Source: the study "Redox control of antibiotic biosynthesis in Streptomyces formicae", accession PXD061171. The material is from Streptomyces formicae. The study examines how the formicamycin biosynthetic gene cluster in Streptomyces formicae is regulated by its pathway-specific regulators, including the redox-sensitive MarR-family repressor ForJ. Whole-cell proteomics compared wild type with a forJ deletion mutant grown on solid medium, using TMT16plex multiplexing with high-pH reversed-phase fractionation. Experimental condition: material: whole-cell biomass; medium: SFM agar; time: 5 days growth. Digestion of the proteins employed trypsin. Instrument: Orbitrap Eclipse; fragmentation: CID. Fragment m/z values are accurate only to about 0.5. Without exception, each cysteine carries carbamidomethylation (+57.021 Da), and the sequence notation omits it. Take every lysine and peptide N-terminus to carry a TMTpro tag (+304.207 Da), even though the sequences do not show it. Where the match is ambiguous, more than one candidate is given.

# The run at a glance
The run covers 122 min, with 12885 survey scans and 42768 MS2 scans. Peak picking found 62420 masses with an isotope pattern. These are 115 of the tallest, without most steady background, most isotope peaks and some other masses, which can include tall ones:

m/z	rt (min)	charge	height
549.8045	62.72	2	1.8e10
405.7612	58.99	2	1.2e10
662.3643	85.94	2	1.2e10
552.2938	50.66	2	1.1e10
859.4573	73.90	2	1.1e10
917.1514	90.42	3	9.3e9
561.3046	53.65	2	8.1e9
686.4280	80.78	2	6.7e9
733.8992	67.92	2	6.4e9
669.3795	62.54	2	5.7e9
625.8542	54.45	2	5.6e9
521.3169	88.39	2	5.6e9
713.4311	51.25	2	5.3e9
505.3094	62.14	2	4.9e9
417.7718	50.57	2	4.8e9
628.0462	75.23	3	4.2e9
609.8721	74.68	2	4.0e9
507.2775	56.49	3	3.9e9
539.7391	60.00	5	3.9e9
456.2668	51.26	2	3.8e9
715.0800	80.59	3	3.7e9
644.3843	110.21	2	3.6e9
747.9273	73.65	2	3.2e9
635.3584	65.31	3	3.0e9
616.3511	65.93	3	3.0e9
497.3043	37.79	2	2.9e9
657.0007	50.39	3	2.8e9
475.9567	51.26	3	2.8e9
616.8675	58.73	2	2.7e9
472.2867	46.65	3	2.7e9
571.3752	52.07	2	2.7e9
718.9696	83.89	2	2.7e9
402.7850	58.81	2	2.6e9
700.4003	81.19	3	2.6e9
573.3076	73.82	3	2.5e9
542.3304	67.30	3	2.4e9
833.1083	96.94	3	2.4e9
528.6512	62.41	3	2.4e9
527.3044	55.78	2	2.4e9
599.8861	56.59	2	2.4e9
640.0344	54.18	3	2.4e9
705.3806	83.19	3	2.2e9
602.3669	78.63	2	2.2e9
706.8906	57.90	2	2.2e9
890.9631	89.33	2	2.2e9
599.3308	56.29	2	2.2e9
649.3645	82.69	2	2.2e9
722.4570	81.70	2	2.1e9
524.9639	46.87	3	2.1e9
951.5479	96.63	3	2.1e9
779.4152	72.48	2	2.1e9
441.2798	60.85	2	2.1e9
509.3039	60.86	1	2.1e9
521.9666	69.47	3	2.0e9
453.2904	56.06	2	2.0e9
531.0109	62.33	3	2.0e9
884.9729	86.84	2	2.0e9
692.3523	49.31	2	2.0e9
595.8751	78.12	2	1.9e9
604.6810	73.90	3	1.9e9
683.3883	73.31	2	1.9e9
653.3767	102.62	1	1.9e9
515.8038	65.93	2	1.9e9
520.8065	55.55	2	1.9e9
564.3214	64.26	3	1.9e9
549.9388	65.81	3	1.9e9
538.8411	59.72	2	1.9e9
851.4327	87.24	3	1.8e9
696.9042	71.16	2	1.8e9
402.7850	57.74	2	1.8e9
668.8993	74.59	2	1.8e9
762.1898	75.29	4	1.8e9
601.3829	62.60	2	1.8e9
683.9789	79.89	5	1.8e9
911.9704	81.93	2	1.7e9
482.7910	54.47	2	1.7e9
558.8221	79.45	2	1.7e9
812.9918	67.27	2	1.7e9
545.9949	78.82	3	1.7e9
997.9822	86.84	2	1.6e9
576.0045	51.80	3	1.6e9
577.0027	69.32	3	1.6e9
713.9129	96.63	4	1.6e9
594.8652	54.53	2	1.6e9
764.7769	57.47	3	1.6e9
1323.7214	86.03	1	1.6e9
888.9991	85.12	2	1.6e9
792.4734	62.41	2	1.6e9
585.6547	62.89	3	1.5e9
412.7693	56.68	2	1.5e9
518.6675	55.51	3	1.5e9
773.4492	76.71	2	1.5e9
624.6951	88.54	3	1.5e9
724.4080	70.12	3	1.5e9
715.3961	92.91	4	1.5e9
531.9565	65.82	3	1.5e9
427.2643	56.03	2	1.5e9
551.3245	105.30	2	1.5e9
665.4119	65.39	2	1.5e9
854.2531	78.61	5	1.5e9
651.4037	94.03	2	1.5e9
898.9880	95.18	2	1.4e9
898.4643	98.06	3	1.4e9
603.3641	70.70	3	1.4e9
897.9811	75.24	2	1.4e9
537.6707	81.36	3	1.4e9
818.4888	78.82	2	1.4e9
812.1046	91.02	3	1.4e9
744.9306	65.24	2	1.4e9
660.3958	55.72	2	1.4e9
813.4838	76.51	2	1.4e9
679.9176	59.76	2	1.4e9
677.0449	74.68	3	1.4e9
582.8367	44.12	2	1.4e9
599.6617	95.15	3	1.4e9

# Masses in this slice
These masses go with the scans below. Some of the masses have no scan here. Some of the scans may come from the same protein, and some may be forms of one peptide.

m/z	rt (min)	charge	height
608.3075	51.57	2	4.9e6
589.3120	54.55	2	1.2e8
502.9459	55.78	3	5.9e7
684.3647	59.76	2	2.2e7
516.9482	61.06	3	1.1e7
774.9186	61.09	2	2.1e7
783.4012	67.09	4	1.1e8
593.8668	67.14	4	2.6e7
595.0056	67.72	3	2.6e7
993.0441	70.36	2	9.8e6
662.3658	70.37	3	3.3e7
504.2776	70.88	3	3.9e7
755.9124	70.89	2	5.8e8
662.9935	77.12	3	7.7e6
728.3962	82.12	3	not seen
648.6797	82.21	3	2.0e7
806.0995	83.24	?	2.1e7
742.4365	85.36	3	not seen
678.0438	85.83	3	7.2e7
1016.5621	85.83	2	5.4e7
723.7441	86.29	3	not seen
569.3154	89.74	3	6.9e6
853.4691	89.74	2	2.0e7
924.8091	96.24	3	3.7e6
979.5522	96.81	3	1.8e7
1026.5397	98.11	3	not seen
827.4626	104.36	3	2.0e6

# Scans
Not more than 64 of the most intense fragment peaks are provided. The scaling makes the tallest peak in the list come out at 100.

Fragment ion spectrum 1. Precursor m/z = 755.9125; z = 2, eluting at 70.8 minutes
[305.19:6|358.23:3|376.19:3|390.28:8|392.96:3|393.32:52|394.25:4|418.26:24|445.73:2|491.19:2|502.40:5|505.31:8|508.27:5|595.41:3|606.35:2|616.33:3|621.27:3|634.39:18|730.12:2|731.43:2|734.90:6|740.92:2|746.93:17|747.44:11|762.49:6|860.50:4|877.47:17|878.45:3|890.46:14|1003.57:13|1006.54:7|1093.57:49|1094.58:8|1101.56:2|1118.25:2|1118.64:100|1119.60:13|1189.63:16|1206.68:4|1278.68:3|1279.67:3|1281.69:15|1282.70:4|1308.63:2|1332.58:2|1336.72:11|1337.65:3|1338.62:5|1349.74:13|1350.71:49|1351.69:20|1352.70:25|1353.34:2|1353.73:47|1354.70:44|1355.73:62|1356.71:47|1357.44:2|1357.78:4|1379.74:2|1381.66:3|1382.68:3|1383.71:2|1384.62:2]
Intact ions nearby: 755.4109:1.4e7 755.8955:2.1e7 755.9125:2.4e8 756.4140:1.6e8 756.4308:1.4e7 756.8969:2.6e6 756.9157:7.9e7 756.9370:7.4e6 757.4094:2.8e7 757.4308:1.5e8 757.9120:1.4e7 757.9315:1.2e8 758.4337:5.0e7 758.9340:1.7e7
Interpreted peaks: 393.32: y(3) +AFR, 508.27: y(4) +D, 621.27: y(5) +L, 877.47: y(7) +QQ, 1006.54: y(8) +E, 1093.57: y(9) +S, 418.26: b(1) +L, 505.31: b(2) +S, 634.39: b(3) +E, 762.49: b(4) +Q, 890.46: b(5) +Q, 1003.57: b(6) +L, 1118.64: b(7) +D, 1189.63: b(8) +A, 1336.72: b(9) +F, 305.19: y(2)-NH3, 376.19: y(3)-NH3, 491.19: y(4)-NH3, 731.43: y(6)-H2O, 860.50: y(7)-NH3, 616.33: b(3)-H2O, 1101.56: b(7)-NH3, 390.28: a(1), 606.35: a(3), 746.93: parent-H2O++, 394.25: y(3) isotope, 878.45: y(7) isotope, 1094.58: y(9) isotope, 1119.60: b(7) isotope, 1337.65: b(9) isotope
Candidate peptides: {"LSEQQLDAFR": "99%"}
Source protein: Pyruvate dehydrogenase E1 component (KY5_2447, A0A291Q7I9)

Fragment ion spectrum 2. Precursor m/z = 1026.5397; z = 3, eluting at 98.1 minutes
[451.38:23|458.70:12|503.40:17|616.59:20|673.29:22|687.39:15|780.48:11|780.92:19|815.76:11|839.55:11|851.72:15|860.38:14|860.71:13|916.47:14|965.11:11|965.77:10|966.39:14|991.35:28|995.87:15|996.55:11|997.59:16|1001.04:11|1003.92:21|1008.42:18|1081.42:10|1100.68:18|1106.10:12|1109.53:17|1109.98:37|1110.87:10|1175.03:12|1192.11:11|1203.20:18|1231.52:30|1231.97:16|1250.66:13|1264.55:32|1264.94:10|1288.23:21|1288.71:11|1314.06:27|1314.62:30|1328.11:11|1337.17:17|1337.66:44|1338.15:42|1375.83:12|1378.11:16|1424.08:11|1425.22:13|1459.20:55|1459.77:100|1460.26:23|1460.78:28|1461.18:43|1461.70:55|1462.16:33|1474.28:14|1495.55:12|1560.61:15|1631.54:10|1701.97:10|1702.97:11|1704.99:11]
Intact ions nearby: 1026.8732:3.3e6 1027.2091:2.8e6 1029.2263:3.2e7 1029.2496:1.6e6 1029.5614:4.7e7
Interpreted peaks: 1100.68: b(7), 687.39: b(10)++ +DSA, 996.55: b(15)++, 1109.53: b(17)++ +LL, 1175.03: b(18)++ +M
Candidate peptides: {"RINIGELDSAEQVFDLLMGNDVAPR picked at isotope +1": "35%", "RINIGELDSAEQVFDLLMGN[+0.9840]DVAPR": "10%", "anything else": "55%"}
A deamidated peptide is hard to tell from a heavier isotope of the unmodified one.
Source protein: DNA topoisomerase (ATP-hydrolyzing) (KY5_5956, A0A291QHL7), if the peptide is right

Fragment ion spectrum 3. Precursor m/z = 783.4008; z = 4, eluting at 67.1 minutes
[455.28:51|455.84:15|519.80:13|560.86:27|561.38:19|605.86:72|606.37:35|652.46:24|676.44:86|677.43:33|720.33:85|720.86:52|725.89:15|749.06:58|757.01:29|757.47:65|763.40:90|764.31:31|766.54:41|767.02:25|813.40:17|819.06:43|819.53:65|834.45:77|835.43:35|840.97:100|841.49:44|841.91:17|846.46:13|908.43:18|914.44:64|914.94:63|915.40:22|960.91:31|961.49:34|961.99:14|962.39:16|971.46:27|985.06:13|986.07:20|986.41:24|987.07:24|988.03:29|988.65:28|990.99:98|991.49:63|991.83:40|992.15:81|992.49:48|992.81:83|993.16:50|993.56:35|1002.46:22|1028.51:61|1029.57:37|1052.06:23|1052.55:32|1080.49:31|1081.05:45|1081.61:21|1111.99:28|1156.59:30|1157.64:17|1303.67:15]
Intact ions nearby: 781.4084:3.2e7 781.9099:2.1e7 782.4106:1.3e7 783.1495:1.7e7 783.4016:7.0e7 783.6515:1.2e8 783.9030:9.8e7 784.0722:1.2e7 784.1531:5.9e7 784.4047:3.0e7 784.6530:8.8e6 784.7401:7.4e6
Interpreted peaks: 676.44: y(6), 763.40: y(7) +S, 834.45: y(8) +A, 971.46: y(9) +H, 1028.51: y(10) +G, 1156.59: y(11) +Q, 1303.67: y(12) +F, 652.46: y(12)++, 725.89: y(13)++ +F, 846.46: y(15)++ +QI, 960.91: y(18)++ +GGD, 1111.99: y(21)++ +EGD, 455.28: b(3)++ +GKD, 519.80: b(4)++ +E, 605.86: b(6)++ +GD, 720.33: b(9)++ +GGD, 840.97: b(11)++ +QI, 914.44: b(12)++ +F, 988.03: b(13)++ +F, 1052.06: b(14)++ +Q, 1080.49: b(15)++ +G, 908.43: b(21)+++, 986.41: b(23)+++ +YA, 561.38: y(5)-H2O, 766.54: a(2) or b(16)+++, 677.43: y(6) isotope, 764.31: y(7) isotope, 835.43: y(8) isotope, 1029.57: y(10) isotope, 1157.64: y(11) isotope
Candidate peptides: {"GKDEGDGGDQIFFQGHASPGIYAR": "99%"}
Source protein: Pyruvate dehydrogenase E1 component (KY5_2447, A0A291Q7I9)

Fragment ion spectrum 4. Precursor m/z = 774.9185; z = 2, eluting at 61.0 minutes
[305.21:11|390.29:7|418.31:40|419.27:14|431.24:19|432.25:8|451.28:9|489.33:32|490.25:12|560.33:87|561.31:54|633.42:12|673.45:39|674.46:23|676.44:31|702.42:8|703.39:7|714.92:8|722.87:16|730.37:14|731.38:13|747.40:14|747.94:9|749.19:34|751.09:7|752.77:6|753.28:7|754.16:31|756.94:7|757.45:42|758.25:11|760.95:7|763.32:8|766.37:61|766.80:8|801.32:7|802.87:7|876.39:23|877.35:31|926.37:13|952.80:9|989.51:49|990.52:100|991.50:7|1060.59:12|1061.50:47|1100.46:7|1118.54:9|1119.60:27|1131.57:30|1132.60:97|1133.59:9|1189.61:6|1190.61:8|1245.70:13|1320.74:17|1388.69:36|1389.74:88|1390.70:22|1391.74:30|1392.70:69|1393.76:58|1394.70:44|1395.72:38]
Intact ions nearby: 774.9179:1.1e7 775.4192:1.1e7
Interpreted peaks: 431.24: y(5), 876.39: y(10), 989.51: y(11) +L, 1060.59: y(12) +A, 1131.57: y(13) +A, 418.31: b(1) +L, 489.33: b(2) +A, 673.45: b(4) +AL, 730.37: b(5) +G, 1118.54: b(9), 1189.61: b(10) +A, 801.32: y(9)-H2O, 1100.46: b(9)-H2O, 390.29: a(1), 702.42: a(5), 560.33: y(6) or b(3), 766.37: parent-H2O++, 419.27: b(1) isotope, 490.25: b(2) isotope
Candidate peptides: {"LAALGGSDEAGAGR": "99%"}
Source protein: Putative DNA-binding protein (KY5_0379, A0A291Q1L1)

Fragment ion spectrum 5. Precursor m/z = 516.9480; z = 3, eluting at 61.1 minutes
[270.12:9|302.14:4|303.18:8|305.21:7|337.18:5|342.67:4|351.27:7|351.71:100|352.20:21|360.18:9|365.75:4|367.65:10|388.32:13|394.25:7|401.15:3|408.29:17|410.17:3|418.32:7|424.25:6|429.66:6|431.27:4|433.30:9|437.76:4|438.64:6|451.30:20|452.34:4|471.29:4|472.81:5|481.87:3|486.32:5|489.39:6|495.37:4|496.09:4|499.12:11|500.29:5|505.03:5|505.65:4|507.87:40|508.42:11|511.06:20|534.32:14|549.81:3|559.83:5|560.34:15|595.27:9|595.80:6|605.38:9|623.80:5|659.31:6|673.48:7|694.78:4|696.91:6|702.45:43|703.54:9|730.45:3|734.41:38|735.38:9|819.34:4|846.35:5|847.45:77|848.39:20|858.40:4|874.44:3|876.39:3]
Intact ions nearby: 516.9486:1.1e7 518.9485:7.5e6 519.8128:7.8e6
The same neutral mass as scan 4, at another charge and at about the same time. Recurring here: scan 4's b(1), b(2), b(4), b(5), y(5) and y(10).
Interpreted peaks: 303.18: y(3) +AGR, 360.18: y(4) +G, 431.27: y(5) +A, 819.34: y(9), 410.17: y(9)++, 876.39: y(10) +G, 418.32: b(1) +L, 489.39: b(2) +A, 673.48: b(4) +AL, 730.45: b(5) +G, 874.44: b(7) +GS, 595.27: b(10)++ +DEA, 471.29: b(2)-H2O, 702.45: a(5), 560.34: y(6) or b(3), 511.06: parent-H2O+++
Candidate peptides: {"LAALGGSDEAGAGR": "90%"}
Source protein: Putative DNA-binding protein (KY5_0379, A0A291Q1L1)

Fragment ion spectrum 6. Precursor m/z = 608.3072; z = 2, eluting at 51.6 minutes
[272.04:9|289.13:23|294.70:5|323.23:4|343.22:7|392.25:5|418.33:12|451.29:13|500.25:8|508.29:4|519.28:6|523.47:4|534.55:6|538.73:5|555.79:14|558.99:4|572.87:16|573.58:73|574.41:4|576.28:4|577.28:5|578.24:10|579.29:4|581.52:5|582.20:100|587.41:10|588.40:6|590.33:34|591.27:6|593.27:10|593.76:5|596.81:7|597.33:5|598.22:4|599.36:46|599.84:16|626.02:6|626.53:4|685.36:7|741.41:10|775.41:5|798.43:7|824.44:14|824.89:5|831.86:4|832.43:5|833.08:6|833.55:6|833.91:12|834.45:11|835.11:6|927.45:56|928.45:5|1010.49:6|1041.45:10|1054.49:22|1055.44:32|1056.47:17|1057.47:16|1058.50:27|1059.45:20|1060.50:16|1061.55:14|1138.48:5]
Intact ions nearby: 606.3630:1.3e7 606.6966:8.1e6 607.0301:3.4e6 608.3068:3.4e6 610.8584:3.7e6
Interpreted peaks: 289.13: y(2) +NR, 418.33: y(3) +E, 824.44: y(6) +WYG, 392.25: b(1) +S, 578.24: b(2) +W, 741.41: b(3) +Y, 798.43: b(4) +G, 927.45: b(5) +E, 1041.45: b(6) +N, 599.36: parent-H2O++, 579.29: b(2) isotope, 928.45: b(5) isotope
Candidate peptides: {"SWYGENR": "98%"}
Source protein: phosphoserine phosphatase (KY5_1404c, A0A291Q491)

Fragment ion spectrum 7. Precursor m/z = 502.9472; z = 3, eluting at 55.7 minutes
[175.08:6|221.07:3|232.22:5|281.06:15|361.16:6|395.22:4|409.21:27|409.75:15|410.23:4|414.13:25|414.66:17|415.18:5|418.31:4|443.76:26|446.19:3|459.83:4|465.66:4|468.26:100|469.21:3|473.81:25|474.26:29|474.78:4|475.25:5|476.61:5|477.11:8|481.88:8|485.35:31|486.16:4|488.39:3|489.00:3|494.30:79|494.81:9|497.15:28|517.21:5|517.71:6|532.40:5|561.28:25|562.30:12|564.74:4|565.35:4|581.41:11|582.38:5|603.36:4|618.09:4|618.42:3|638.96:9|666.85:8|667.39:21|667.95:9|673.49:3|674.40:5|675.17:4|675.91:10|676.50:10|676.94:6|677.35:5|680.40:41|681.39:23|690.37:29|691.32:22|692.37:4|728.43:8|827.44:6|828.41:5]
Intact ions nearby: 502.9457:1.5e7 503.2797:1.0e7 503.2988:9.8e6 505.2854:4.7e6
Interpreted peaks: 175.08: y(1) +R, 361.16: y(3) +AD, 474.26: y(4) +I, 561.28: y(5) +S, 281.06: y(5)++, 690.37: y(6) +E, 827.44: y(7) +H, 414.13: y(7)++, 418.31: b(1) +L, 581.41: b(2) +Y, 680.40: b(3) +V, 409.21: b(4)++ +H, 473.81: b(5)++ +E, 666.85: b(9)++, 497.15: parent-H2O+++, 562.30: y(5) isotope, 582.38: b(2) isotope, 681.39: b(3) isotope
Candidate peptides: {"LYVHESIADR": "99%"}
Source protein: succinate-semialdehyde dehydrogenase (NADP(+)) (KY5_4868, A0A291QED9)

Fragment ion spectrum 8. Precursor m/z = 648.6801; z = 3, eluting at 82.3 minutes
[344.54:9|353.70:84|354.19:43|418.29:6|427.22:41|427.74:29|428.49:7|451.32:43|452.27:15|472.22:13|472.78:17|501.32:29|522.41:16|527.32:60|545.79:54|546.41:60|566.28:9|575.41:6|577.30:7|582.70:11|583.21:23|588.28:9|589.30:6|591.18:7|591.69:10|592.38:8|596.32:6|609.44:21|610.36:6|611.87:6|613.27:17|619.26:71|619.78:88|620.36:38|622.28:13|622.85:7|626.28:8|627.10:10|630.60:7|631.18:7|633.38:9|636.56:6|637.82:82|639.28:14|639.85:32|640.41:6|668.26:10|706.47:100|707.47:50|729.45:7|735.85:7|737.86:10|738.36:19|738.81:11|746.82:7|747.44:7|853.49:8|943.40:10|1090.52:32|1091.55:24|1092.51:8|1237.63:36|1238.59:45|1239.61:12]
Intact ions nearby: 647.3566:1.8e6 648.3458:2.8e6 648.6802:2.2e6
Interpreted peaks: 451.32: y(1) +K, 522.41: y(2) +A, 609.44: y(3) +S, 706.47: y(4) +P, 353.70: y(4)++, 853.49: y(5) +F, 427.22: y(5)++, 943.40: b(6), 472.22: b(6)++, 1090.52: b(7) +F, 545.79: b(7)++, 1237.63: b(8) +F, 619.78: b(8)++, 668.26: b(9)++ +P, 746.82: b(11)++ +SA, 737.86: b(11)-H2O++, 729.45: a(4), 592.38: b(3)-H2O or y(3)-NH3, 452.27: y(1) isotope, 707.47: y(4) isotope, 1091.55: b(7) isotope
Candidate peptides: {"TFGM[+15.9949]DAFFPSAK picked at isotope +1": "70%", "TFGMDSFFPSAK picked at isotope +1": "25%"}
The evidence is split between these peptides.
Source protein: Pyruvate dehydrogenase E1 component (KY5_2447, A0A291Q7I9), if the peptide is right

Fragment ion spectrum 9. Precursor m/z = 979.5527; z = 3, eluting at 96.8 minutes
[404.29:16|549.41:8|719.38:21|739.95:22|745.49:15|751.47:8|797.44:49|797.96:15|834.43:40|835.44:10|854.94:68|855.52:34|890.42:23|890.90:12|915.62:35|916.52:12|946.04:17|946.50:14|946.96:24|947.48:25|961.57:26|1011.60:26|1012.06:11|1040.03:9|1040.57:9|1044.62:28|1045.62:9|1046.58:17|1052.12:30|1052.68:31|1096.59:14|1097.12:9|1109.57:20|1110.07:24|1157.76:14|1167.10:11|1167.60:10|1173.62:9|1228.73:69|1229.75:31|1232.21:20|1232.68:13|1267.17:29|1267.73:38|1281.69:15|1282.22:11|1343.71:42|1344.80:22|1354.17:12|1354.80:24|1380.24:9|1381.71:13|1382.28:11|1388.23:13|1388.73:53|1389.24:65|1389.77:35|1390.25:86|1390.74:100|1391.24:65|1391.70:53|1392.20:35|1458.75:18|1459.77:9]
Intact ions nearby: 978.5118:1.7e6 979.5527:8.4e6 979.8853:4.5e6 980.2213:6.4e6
Interpreted peaks: 745.49: y(7), 915.62: y(9) +GL, 1044.62: y(10) +E, 1157.76: y(11) +L, 1228.73: y(12) +A, 1343.71: y(13) +D, 1458.75: y(14) +D, 946.04: y(15)++ +K, 1052.12: y(17)++ +IV, 1110.07: y(18)++ +D, 1167.10: y(19)++ +D, 1267.17: y(21)++ +AE, 404.29: b(1) +V, 719.38: b(4) +AED, 834.43: b(5) +D, 947.48: b(6) +I, 1046.58: b(7) +V, 739.95: b(8)++ +K, 797.44: b(9)++ +D, 854.94: b(10)++ +D, 890.42: b(11)++ +A, 946.96: b(12)++ +L, 1011.60: b(13)++ +E, 1040.03: b(14)++ +G, 1096.59: b(15)++ +L, 1281.69: b(19)++, 1381.71: b(21)++ +TV, 1173.62: b(17)-H2O++, 835.44: b(5) isotope, 916.52: y(9) isotope, 1045.62: y(10) isotope, 1229.75: y(12) isotope, 1344.80: y(13) isotope, 1459.77: y(14) isotope
Candidate peptides: {"VAEDDIVKDDALEGLTAVVTVR": "99%"}
Source protein: DNA topoisomerase (ATP-hydrolyzing) (KY5_5956, A0A291QHL7)

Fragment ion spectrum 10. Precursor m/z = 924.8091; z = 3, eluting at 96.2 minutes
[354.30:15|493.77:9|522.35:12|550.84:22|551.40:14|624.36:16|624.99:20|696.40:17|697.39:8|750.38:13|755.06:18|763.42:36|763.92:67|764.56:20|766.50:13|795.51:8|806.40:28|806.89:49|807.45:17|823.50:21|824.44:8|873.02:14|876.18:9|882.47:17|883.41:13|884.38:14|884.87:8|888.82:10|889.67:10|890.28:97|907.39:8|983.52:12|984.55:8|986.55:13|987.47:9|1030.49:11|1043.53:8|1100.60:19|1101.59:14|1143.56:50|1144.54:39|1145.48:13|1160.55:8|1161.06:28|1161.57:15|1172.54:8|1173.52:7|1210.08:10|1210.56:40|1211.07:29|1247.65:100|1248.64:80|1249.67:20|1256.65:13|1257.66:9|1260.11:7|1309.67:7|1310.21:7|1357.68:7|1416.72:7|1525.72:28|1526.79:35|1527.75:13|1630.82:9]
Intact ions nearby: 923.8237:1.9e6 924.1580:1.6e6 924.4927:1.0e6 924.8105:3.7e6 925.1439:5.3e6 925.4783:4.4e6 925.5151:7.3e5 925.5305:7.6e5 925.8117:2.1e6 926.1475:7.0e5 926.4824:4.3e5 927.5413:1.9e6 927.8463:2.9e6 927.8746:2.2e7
Interpreted peaks: 354.30: y(3) +VVH, 696.40: y(6) +NEV, 882.47: y(8) +SV, 983.52: y(9) +T, 1143.56: y(10) +C, 1256.65: y(11) +I, 1357.68: y(12) +T, 1525.72: y(14) +PA, 763.42: y(14)++, 766.50: b(4), 823.50: b(5) +G, 986.55: b(6) +Y, 493.77: b(6)++, 1043.53: b(7) +G, 522.35: b(7)++, 1100.60: b(8) +G, 550.84: b(8)++, 1247.65: b(9) +F, 624.36: b(9)++, 1161.06: b(19)++, 1210.56: b(20)++ +V, 1260.11: b(21)++ +V, 806.89: b(13)-H2O++, 795.51: y(7) or a(5), 697.39: y(6) isotope, 824.44: b(5) isotope, 984.55: y(9) isotope, 987.47: b(6) isotope, 1101.59: b(8) isotope, 1144.54: y(10) isotope, 1248.64: b(9) isotope, 1257.66: y(11) isotope
Candidate peptides: {"SNFLGYGGFPATICTSVNEVVVH": "90%"}
Source protein: Methionine aminopeptidase (map, A0A291QEH5)

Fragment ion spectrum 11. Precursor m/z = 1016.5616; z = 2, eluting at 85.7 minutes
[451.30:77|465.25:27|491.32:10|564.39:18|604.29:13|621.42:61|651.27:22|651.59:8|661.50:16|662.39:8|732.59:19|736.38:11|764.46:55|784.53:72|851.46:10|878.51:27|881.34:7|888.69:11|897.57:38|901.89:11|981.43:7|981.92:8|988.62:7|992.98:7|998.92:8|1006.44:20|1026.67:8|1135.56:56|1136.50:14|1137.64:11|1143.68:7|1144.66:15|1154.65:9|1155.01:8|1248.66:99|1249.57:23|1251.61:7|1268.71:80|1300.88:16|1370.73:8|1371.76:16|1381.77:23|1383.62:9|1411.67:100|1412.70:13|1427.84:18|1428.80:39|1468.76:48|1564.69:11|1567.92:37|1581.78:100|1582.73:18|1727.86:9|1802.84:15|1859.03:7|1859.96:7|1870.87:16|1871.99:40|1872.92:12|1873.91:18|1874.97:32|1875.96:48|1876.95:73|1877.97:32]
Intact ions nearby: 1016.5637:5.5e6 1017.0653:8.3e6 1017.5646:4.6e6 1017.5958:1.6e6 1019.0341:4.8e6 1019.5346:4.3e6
Interpreted peaks: 451.30: y(1) +K, 564.39: y(2) +I, 621.42: y(3) +G, 784.53: y(4) +Y, 897.57: y(5) +I, 1026.67: y(6) +E, 1154.65: y(7) +Q, 1268.71: y(8) +N, 1381.77: y(9) +I, 1567.92: y(10) +W, 465.25: b(1) +C, 651.27: b(2) +W, 764.46: b(3) +I, 878.51: b(4) +N, 1006.44: b(5) +Q, 1135.56: b(6) +E, 1248.66: b(7) +I, 1411.67: b(8) +Y, 1468.76: b(9) +G, 1581.78: b(10) +I, 1251.61: y(8)-NH3, 988.62: b(5)-H2O, 1564.69: b(10)-NH3, 736.38: a(3), 1136.50: b(6) isotope, 1249.57: b(7) isotope, 1412.70: b(8) isotope, 1582.73: b(10) isotope
Candidate peptides: {"CWINQEIYGIK": "99%"}
Source protein: phosphoserine phosphatase (KY5_1404c, A0A291Q491)

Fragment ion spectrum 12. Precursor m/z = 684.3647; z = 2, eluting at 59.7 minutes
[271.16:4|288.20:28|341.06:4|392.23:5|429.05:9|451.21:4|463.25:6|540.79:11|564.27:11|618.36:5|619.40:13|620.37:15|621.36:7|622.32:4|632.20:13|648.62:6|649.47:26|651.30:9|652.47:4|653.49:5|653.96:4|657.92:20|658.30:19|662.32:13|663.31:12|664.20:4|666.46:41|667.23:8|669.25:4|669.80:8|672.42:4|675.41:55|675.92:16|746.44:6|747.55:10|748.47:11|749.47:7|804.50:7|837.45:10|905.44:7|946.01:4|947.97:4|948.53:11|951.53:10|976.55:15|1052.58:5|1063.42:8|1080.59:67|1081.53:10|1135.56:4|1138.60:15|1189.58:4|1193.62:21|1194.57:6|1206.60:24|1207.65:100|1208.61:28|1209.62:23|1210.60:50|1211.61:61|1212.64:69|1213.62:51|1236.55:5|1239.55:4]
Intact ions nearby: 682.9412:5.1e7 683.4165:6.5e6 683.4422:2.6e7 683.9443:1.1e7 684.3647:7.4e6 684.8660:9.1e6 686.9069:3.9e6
Interpreted peaks: 288.20: y(2) +LR, 804.50: y(6), 905.44: y(7) +T, 976.55: y(8) +A, 392.23: b(1) +S, 463.25: b(2) +A, 564.27: b(3) +T, 651.30: b(4) +S, 837.45: b(5) +W, 951.53: b(6) +N, 1080.59: b(7) +E, 1193.62: b(8) +L, 271.16: y(2)-NH3, 1063.42: b(7)-NH3, 1052.58: a(7), 675.41: parent-H2O++, 652.47: b(4) isotope, 1081.53: b(7) isotope, 1194.57: b(8) isotope
Candidate peptides: {"SATSWNELR": "99%"}
Source protein: Pyruvate dehydrogenase E1 component (KY5_2447, A0A291Q7I9)

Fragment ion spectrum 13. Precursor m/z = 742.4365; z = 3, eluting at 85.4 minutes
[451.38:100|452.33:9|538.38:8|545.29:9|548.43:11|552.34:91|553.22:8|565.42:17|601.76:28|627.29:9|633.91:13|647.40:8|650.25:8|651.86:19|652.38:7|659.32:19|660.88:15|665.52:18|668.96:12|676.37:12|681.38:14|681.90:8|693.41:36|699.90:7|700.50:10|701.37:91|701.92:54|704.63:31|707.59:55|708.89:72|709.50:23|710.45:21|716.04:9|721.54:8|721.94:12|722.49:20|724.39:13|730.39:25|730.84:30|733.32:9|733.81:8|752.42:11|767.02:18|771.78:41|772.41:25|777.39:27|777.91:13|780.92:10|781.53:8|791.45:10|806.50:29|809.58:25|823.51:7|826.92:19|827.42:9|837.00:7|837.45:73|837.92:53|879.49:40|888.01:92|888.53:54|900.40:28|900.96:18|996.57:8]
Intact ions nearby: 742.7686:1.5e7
Interpreted peaks: 451.38: y(1) +K, 552.34: y(2) +T, 665.52: y(3) +L, 722.49: y(4) +G, 809.58: y(5) +S, 724.39: y(11)++, 823.51: y(13)++ +TP, 681.38: b(4), 879.49: b(6) +PT, 545.29: b(8)++ +PL, 659.32: b(10)++ +LD, 708.89: b(11)++ +V, 752.42: b(12)++ +S, 780.92: b(13)++ +G, 837.45: b(14)++ +L, 888.01: b(15)++ +T, 647.40: y(3)-H2O, 650.25: b(10)-H2O++, 699.90: b(11)-H2O++, 452.33: y(1) isotope, 553.22: y(2) isotope
Candidate peptides: {"SSTTPTPLLDVSGLTK": "99%"}
Source protein: Oligopeptide transport ATP-binding protein OppF (KY5_5219c, A0A291QFE3)

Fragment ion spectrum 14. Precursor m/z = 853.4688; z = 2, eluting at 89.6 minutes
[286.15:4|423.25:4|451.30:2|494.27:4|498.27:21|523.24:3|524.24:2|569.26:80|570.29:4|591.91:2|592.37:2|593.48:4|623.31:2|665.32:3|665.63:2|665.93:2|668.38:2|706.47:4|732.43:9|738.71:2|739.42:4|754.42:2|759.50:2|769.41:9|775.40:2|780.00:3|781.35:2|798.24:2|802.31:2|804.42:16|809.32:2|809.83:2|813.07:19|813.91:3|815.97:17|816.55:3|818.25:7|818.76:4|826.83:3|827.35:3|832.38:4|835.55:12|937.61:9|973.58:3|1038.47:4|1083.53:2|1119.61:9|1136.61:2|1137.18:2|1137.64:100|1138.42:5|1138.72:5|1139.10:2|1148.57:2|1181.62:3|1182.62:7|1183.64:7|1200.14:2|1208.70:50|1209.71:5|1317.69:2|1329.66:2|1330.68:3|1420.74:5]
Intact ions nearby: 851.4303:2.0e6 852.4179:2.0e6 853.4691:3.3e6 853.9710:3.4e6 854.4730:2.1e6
Interpreted peaks: 286.15: y(3) +PLG, 498.27: y(5) +PD, 569.26: y(6) +A, 668.38: y(7) +V, 769.41: y(8) +T, 937.61: b(6), 1038.47: b(7) +T, 1137.64: b(8) +V, 1208.70: b(9) +A, 1420.74: b(11) +PD, 1119.61: b(8)-H2O, 570.29: y(6) isotope, 1209.71: b(9) isotope
Candidate peptides: {"LAEYGVTVAPDPLG": "90%"}
Source protein: Methionine aminopeptidase (map, A0A291QEH5)

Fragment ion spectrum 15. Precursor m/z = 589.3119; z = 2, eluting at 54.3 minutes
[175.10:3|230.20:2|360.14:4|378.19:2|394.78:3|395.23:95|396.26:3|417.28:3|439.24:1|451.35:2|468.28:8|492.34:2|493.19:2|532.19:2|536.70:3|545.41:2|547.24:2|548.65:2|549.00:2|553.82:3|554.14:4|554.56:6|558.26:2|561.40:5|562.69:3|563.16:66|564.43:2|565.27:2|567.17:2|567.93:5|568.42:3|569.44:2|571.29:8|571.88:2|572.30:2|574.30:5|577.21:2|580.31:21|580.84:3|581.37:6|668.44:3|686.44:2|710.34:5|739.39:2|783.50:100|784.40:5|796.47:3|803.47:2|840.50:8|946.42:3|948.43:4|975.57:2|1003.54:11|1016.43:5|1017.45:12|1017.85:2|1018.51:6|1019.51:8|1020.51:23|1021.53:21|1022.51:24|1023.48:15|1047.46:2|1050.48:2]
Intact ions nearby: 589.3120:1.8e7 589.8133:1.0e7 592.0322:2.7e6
Interpreted peaks: 175.10: y(1) +R, 395.23: y(3) +GY, 710.34: y(6) +LSD, 468.28: b(1) +Y, 668.44: b(3) +LS, 783.50: b(4) +D, 840.50: b(5) +G, 1003.54: b(6) +Y, 580.31: parent-H2O++, 396.26: y(3) isotope, 784.40: b(4) isotope
Candidate peptides: {"YLSDGYR": "98%"}
Source protein: Uncharacterized protein (KY5_5092c, A0A291QE77)

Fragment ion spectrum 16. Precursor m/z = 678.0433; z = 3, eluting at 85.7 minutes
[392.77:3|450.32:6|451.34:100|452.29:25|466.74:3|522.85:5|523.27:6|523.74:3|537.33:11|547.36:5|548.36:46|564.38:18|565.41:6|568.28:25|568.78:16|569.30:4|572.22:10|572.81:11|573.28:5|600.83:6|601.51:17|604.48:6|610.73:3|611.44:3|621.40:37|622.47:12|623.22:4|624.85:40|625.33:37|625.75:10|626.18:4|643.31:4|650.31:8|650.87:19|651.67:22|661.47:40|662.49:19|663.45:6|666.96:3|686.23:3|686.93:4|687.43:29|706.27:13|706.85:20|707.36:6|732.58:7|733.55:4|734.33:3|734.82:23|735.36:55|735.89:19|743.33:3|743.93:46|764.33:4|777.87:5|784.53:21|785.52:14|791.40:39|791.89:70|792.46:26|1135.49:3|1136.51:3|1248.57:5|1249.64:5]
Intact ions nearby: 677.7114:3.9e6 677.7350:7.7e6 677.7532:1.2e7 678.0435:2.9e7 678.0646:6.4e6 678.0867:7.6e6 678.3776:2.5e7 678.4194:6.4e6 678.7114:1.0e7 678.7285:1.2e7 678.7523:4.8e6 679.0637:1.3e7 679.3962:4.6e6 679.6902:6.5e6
Same neutral mass as scan 11, in a different charge state and at about the same time. The peaks in common include that scan's b(3), b(6), b(7), y(1), y(2), y(3) and y(4).
Interpreted peaks: 451.34: y(1) +K, 564.38: y(2) +I, 621.40: y(3) +G, 784.53: y(4) +Y, 392.77: y(4)++, 764.33: b(3) +CWI, 1135.49: b(6) +NQE, 568.28: b(6)++, 1248.57: b(7) +I, 624.85: b(7)++, 706.85: b(8)++ +Y, 735.36: b(9)++ +G, 791.89: b(10)++ +I, 547.36: y(2)-NH3, 604.48: y(3)-NH3, 452.29: y(1) isotope, 565.41: y(2) isotope, 622.47: y(3) isotope, 1136.51: b(6) isotope, 1249.64: b(7) isotope
Candidate peptides: {"CWINQEIYGIK": "99%"}
Source protein: phosphoserine phosphatase (KY5_1404c, A0A291Q491)

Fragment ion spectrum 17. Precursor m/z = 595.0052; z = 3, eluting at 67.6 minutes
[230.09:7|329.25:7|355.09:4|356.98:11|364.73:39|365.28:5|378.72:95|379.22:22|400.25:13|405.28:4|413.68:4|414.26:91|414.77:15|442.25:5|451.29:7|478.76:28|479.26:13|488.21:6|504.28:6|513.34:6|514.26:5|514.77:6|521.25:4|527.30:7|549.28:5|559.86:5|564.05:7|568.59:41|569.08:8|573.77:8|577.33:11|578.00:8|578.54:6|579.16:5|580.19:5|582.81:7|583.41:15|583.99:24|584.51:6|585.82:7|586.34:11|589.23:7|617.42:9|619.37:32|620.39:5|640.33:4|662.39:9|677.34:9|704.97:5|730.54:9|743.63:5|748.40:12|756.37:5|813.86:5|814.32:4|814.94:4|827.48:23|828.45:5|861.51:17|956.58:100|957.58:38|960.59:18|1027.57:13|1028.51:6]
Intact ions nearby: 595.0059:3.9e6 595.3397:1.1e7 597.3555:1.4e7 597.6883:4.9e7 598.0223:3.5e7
Interpreted peaks: 504.28: y(4), 617.42: y(5) +I, 730.54: y(6) +L, 956.58: y(8) +PE, 478.76: y(8)++, 1027.57: y(9) +A, 582.81: y(10)++ +H, 619.37: b(4), 756.37: b(5) +H, 378.72: b(5)++, 827.48: b(6) +A, 414.26: b(6)++, 527.30: b(8)++ +PE, 583.99: b(9)++ +L, 640.33: b(10)++ +I, 704.97: b(11)++ +E, 620.39: b(4) isotope, 828.45: b(6) isotope, 957.58: y(8) isotope, 1028.51: y(9) isotope
Candidate peptides: {"VGTGHAPELIELSR": "99%"}
Source protein: Methionine aminopeptidase (map, A0A291QEH5)

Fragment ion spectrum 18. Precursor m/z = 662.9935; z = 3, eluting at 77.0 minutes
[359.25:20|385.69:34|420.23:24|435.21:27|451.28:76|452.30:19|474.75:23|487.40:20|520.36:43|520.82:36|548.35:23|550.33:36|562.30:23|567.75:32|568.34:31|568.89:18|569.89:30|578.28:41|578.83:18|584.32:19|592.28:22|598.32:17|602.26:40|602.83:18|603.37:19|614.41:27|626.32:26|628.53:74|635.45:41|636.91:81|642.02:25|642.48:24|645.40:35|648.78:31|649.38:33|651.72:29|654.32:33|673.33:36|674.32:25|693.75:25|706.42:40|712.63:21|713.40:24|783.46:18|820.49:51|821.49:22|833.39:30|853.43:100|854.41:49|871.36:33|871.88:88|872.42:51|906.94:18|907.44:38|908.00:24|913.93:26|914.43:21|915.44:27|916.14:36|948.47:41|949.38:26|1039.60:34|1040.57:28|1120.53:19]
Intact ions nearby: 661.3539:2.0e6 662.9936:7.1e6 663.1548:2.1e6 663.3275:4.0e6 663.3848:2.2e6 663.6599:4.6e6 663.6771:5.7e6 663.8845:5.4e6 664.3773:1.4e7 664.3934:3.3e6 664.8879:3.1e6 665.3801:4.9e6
Interpreted peaks: 359.25: y(3) +LAR, 487.40: y(4) +Q, 602.26: y(5) +D, 673.33: y(6) +A, 820.49: y(7) +M[+15.9949], 948.47: y(8) +Q, 474.75: y(8)++, 567.75: y(9)++ +W, 578.28: b(3) +TGD, 706.42: b(4) +Q, 853.43: b(5) +F, 1039.60: b(6) +W, 871.88: b(12)++, 906.94: b(13)++ +A, 648.78: b(8)-H2O++, 435.21: a(2), 550.33: a(3), 584.32: b(7)++ or y(5)-H2O, 821.49: y(7) isotope, 854.41: b(5) isotope, 949.38: y(8) isotope, 1040.57: b(6) isotope
Candidate peptides: {"TGDQFWQM[+15.9949]ADQLAR": "99%"}
Source protein: Pyruvate dehydrogenase E1 component (KY5_2447, A0A291Q7I9)

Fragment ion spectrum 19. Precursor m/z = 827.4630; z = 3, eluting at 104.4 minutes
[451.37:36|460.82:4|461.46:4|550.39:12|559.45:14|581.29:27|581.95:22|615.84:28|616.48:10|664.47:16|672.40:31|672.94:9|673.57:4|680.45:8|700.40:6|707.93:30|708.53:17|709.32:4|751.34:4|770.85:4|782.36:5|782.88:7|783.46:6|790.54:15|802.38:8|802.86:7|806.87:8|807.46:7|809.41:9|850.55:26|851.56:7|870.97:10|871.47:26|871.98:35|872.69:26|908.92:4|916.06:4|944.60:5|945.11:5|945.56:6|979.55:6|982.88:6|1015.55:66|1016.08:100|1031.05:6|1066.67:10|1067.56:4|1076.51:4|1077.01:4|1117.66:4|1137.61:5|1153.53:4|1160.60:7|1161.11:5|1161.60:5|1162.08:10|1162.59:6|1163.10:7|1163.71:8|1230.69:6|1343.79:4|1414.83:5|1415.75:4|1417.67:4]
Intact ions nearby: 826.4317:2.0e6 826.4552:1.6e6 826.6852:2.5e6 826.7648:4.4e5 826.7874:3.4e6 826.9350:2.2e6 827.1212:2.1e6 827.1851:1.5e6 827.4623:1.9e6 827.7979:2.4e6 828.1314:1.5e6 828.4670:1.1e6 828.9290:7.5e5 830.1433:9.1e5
Interpreted peaks: 451.37: y(1) +K, 550.39: y(2) +V, 664.47: y(3) +N, 850.55: y(4) +W, 979.55: y(5) +E, 1066.67: y(6) +S, 1137.61: y(7) +A, 790.54: b(4), 1117.66: b(7) +AQQ, 559.45: b(7)++, 1230.69: b(8) +I, 615.84: b(8)++, 1343.79: b(9) +L, 672.40: b(9)++, 1414.83: b(10) +A, 707.93: b(10)++, 1015.55: b(15)++, 851.56: y(4) isotope, 1067.56: y(6) isotope, 1415.75: b(10) isotope
Candidate peptides: {"WAVEAQQILASEWNVK": "99%"}
Source protein: Pyruvate dehydrogenase E1 component (KY5_2447, A0A291Q7I9)

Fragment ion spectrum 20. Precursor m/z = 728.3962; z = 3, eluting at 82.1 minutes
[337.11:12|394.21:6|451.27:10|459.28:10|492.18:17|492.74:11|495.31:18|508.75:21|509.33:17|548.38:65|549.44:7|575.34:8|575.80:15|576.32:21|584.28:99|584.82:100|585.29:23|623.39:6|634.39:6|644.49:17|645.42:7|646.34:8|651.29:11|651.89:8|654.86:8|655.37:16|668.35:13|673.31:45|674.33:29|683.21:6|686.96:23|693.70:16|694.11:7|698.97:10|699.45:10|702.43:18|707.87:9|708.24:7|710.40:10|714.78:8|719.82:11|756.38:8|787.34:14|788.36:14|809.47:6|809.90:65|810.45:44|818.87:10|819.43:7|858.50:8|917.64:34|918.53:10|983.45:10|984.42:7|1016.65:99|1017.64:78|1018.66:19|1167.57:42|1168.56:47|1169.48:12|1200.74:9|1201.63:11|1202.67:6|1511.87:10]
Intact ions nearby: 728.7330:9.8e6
Interpreted peaks: 576.32: y(5), 673.31: y(6) +P, 337.11: y(6)++, 787.34: y(7) +N, 394.21: y(7)++, 983.45: y(9) +PV, 492.18: y(9)++, 1167.57: y(11) +PS, 584.28: y(11)++, 719.82: y(14)++ +GDV, 644.49: b(3) +ILL, 917.64: b(6) +TGD, 459.28: b(6)++, 1016.65: b(7) +V, 1200.74: b(9) +PS, 698.97: b(11)++ +PV, 756.38: b(12)++ +N, 655.37: y(6)-H2O, 575.34: y(11)-H2O++, 645.42: b(3) isotope, 918.53: b(6) isotope, 984.42: y(9) isotope, 1017.64: b(7) isotope
Candidate peptides: {"ILLTGDVPSPVNPPSGCR": "90%"}
Source protein: Oligopeptide transport ATP-binding protein OppF (KY5_5219c, A0A291QFE3)

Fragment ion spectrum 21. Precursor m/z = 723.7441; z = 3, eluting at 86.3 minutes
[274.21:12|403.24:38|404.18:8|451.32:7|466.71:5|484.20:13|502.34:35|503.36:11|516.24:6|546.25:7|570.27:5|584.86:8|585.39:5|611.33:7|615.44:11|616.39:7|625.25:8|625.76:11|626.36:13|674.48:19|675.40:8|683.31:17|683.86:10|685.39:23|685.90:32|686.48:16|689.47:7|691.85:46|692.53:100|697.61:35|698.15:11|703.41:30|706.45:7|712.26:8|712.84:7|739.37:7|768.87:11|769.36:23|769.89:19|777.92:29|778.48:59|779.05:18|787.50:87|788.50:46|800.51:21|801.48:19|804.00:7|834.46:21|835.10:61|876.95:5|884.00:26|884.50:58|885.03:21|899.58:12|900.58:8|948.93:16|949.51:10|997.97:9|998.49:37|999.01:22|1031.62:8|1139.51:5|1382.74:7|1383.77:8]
Interpreted peaks: 274.21: y(2) +VR, 403.24: y(3) +E, 502.34: y(4) +V, 615.44: y(5) +L, 686.48: y(6) +A, 800.51: y(7) +N, 899.58: y(8) +V, 1382.74: y(12), 691.85: y(12)++, 674.48: b(5), 787.50: b(6) +L, 685.39: b(11)++, 777.92: b(13)++ +NA, 834.46: b(14)++ +L, 884.00: b(15)++ +V, 948.93: b(16)++ +E, 998.49: b(17)++ +V, 739.37: y(13)-H2O++, 404.18: y(3) isotope, 503.36: y(4) isotope, 675.40: b(5) isotope, 788.50: b(6) isotope, 900.58: y(8) isotope
Candidate peptides: {"AALGGLPEEQVNALVEVR": "99%"}
Source protein: Putative DNA-binding protein (KY5_0379, A0A291Q1L1)

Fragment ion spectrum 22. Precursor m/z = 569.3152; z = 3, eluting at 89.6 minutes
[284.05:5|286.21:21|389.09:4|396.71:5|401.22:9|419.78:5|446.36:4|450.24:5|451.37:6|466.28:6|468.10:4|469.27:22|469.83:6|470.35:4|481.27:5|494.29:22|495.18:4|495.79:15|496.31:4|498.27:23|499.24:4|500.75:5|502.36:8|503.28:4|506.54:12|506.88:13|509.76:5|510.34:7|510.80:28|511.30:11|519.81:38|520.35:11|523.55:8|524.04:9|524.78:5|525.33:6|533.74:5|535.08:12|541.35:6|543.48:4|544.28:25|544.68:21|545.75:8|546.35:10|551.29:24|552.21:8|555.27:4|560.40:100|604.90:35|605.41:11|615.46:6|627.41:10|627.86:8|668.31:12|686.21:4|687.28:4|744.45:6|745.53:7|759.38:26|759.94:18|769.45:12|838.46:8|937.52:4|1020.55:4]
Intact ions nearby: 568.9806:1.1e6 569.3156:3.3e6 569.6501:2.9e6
Same neutral mass as scan 14, at another charge and at about the same time. The peaks in common include scan 14's b(6), y(3), y(5), y(7) and y(8).
Interpreted peaks: 286.21: y(3) +PLG, 401.22: y(4) +D, 498.27: y(5) +P, 668.31: y(7) +VA, 769.45: y(8) +T, 838.46: b(5), 937.52: b(6) +V, 519.81: b(7)++ +T, 604.90: b(9)++ +VA, 759.38: b(12)++ +PDP, 551.29: y(6)-H2O, 1020.55: b(7)-H2O, 510.80: b(7)-H2O++, 560.40: b(8)-H2O++, 499.24: y(5) isotope, 552.21: y(6)-H2O isotope
Candidate peptides: {"LAEYGVTVAPDPLG": "90%"}
Source protein: Methionine aminopeptidase (map, A0A291QEH5)

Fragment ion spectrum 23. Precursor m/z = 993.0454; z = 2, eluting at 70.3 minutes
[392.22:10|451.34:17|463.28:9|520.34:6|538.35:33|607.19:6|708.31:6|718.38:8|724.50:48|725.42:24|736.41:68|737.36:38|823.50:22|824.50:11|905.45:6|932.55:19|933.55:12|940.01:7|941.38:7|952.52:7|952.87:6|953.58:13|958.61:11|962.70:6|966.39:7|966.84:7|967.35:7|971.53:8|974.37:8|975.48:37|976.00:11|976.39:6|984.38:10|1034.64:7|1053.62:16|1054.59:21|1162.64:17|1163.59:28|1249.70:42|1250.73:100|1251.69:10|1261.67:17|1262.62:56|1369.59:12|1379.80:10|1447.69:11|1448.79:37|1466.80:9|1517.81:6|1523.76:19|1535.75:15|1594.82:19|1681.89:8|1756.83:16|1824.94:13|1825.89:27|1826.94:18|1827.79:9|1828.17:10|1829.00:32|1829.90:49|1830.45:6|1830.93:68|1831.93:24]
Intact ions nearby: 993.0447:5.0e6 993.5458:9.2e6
Interpreted peaks: 451.34: y(1) +K, 538.35: y(2) +S, 724.50: y(3) +W, 823.50: y(4) +V, 952.52: y(5) +E, 1053.62: y(6) +T, 1249.70: y(8) +PV, 392.22: b(1) +S, 463.28: b(2) +A, 736.41: b(5) +GSE, 932.55: b(7) +PV, 1162.64: b(9) +TE, 1261.67: b(10) +V, 1447.69: b(11) +W, 1448.79: y(10)-NH3, 718.38: b(5)-H2O, 1517.81: b(12)-NH3, 708.31: a(5), 984.38: parent-H2O++, 725.42: y(3) isotope, 737.36: b(5) isotope, 824.50: y(4) isotope, 933.55: b(7) isotope
Candidate peptides: {"SAGSEPVTEVWSK": "99%"}
Source protein: phosphoserine phosphatase (KY5_1404c, A0A291Q491)

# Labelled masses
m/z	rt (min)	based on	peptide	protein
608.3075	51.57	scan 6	SWYGENR	phosphoserine phosphatase (A0A291Q491)
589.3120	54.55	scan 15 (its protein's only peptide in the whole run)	YLSDGYR	Uncharacterized protein (A0A291QE77) (rests on one peptide)
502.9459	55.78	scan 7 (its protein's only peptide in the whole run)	LYVHESIADR	succinate-semialdehyde dehydrogenase (NADP(+)) (A0A291QED9) (rests on one peptide)
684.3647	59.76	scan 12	SATSWNELR	Pyruvate dehydrogenase E1 component (A0A291Q7I9)
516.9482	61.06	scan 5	LAALGGSDEAGAGR	Putative DNA-binding protein (A0A291Q1L1)
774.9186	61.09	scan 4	LAALGGSDEAGAGR	Putative DNA-binding protein (A0A291Q1L1)
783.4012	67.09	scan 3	GKDEGDGGDQIFFQGHASPGIYAR	Pyruvate dehydrogenase E1 component (A0A291Q7I9)
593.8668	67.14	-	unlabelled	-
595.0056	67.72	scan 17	VGTGHAPELIELSR	map
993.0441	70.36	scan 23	SAGSEPVTEVWSK	phosphoserine phosphatase (A0A291Q491)
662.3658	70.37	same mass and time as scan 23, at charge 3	SAGSEPVTEVWSK	phosphoserine phosphatase (A0A291Q491)
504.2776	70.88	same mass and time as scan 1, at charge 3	LSEQQLDAFR	Pyruvate dehydrogenase E1 component (A0A291Q7I9)
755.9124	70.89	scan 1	LSEQQLDAFR	Pyruvate dehydrogenase E1 component (A0A291Q7I9)
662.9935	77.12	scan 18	TGDQFWQM[+15.9949]ADQLAR	Pyruvate dehydrogenase E1 component (A0A291Q7I9)
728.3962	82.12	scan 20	ILLTGDVPSPVNPPSGCR	Oligopeptide transport ATP-binding protein OppF (A0A291QFE3)
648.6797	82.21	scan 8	TFGM[+15.9949]DAFFPSAK picked at isotope +1 (uncertain)	Pyruvate dehydrogenase E1 component (A0A291Q7I9), if the peptide is right
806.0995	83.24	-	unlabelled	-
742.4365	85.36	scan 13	SSTTPTPLLDVSGLTK	Oligopeptide transport ATP-binding protein OppF (A0A291QFE3)
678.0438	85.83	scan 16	CWINQEIYGIK	phosphoserine phosphatase (A0A291Q491)
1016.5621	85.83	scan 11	CWINQEIYGIK	phosphoserine phosphatase (A0A291Q491)
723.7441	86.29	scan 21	AALGGLPEEQVNALVEVR	Putative DNA-binding protein (A0A291Q1L1)
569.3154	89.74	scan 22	LAEYGVTVAPDPLG	map
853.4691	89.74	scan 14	LAEYGVTVAPDPLG	map
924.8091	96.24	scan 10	SNFLGYGGFPATICTSVNEVVVH	map
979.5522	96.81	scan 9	VAEDDIVKDDALEGLTAVVTVR	DNA topoisomerase (ATP-hydrolyzing) (A0A291QHL7)
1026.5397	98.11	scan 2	RINIGELDSAEQVFDLLMGNDVAPR picked at isotope +1 (only a guess)	DNA topoisomerase (ATP-hydrolyzing) (A0A291QHL7), if the peptide is right
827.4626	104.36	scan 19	WAVEAQQILASEWNVK	Pyruvate dehydrogenase E1 component (A0A291Q7I9)

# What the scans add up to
- Scans 1, 3, 12, 18 and 19: 5 peptides of Pyruvate dehydrogenase E1 component (KY5_2447, A0A291Q7I9). These scans cover residues 140-163, 170-179, 624-637, 755-770 and 775-783 of its 910 residues. Scan 8 may belong here too.
- Scans 4, 5 and 21: 2 peptides of Putative DNA-binding protein (KY5_0379, A0A291Q1L1). These scans cover residues 74-87 and 139-156 of its 287 residues.
- Scans 6, 11, 16 and 23: 3 peptides of phosphoserine phosphatase (KY5_1404c, A0A291Q491). These scans cover residues 53-59, 260-272 and 320-330 of its 437 residues.
- Scans 10, 14, 17 and 22: 3 peptides of Methionine aminopeptidase (map, A0A291QEH5). These scans cover residues 55-77, 113-126 and 265-278 of its 278 residues.
- Scans 13 and 20: 2 peptides of Oligopeptide transport ATP-binding protein OppF (KY5_5219c, A0A291QFE3). These scans cover residues 2-17 and 278-295 of its 346 residues.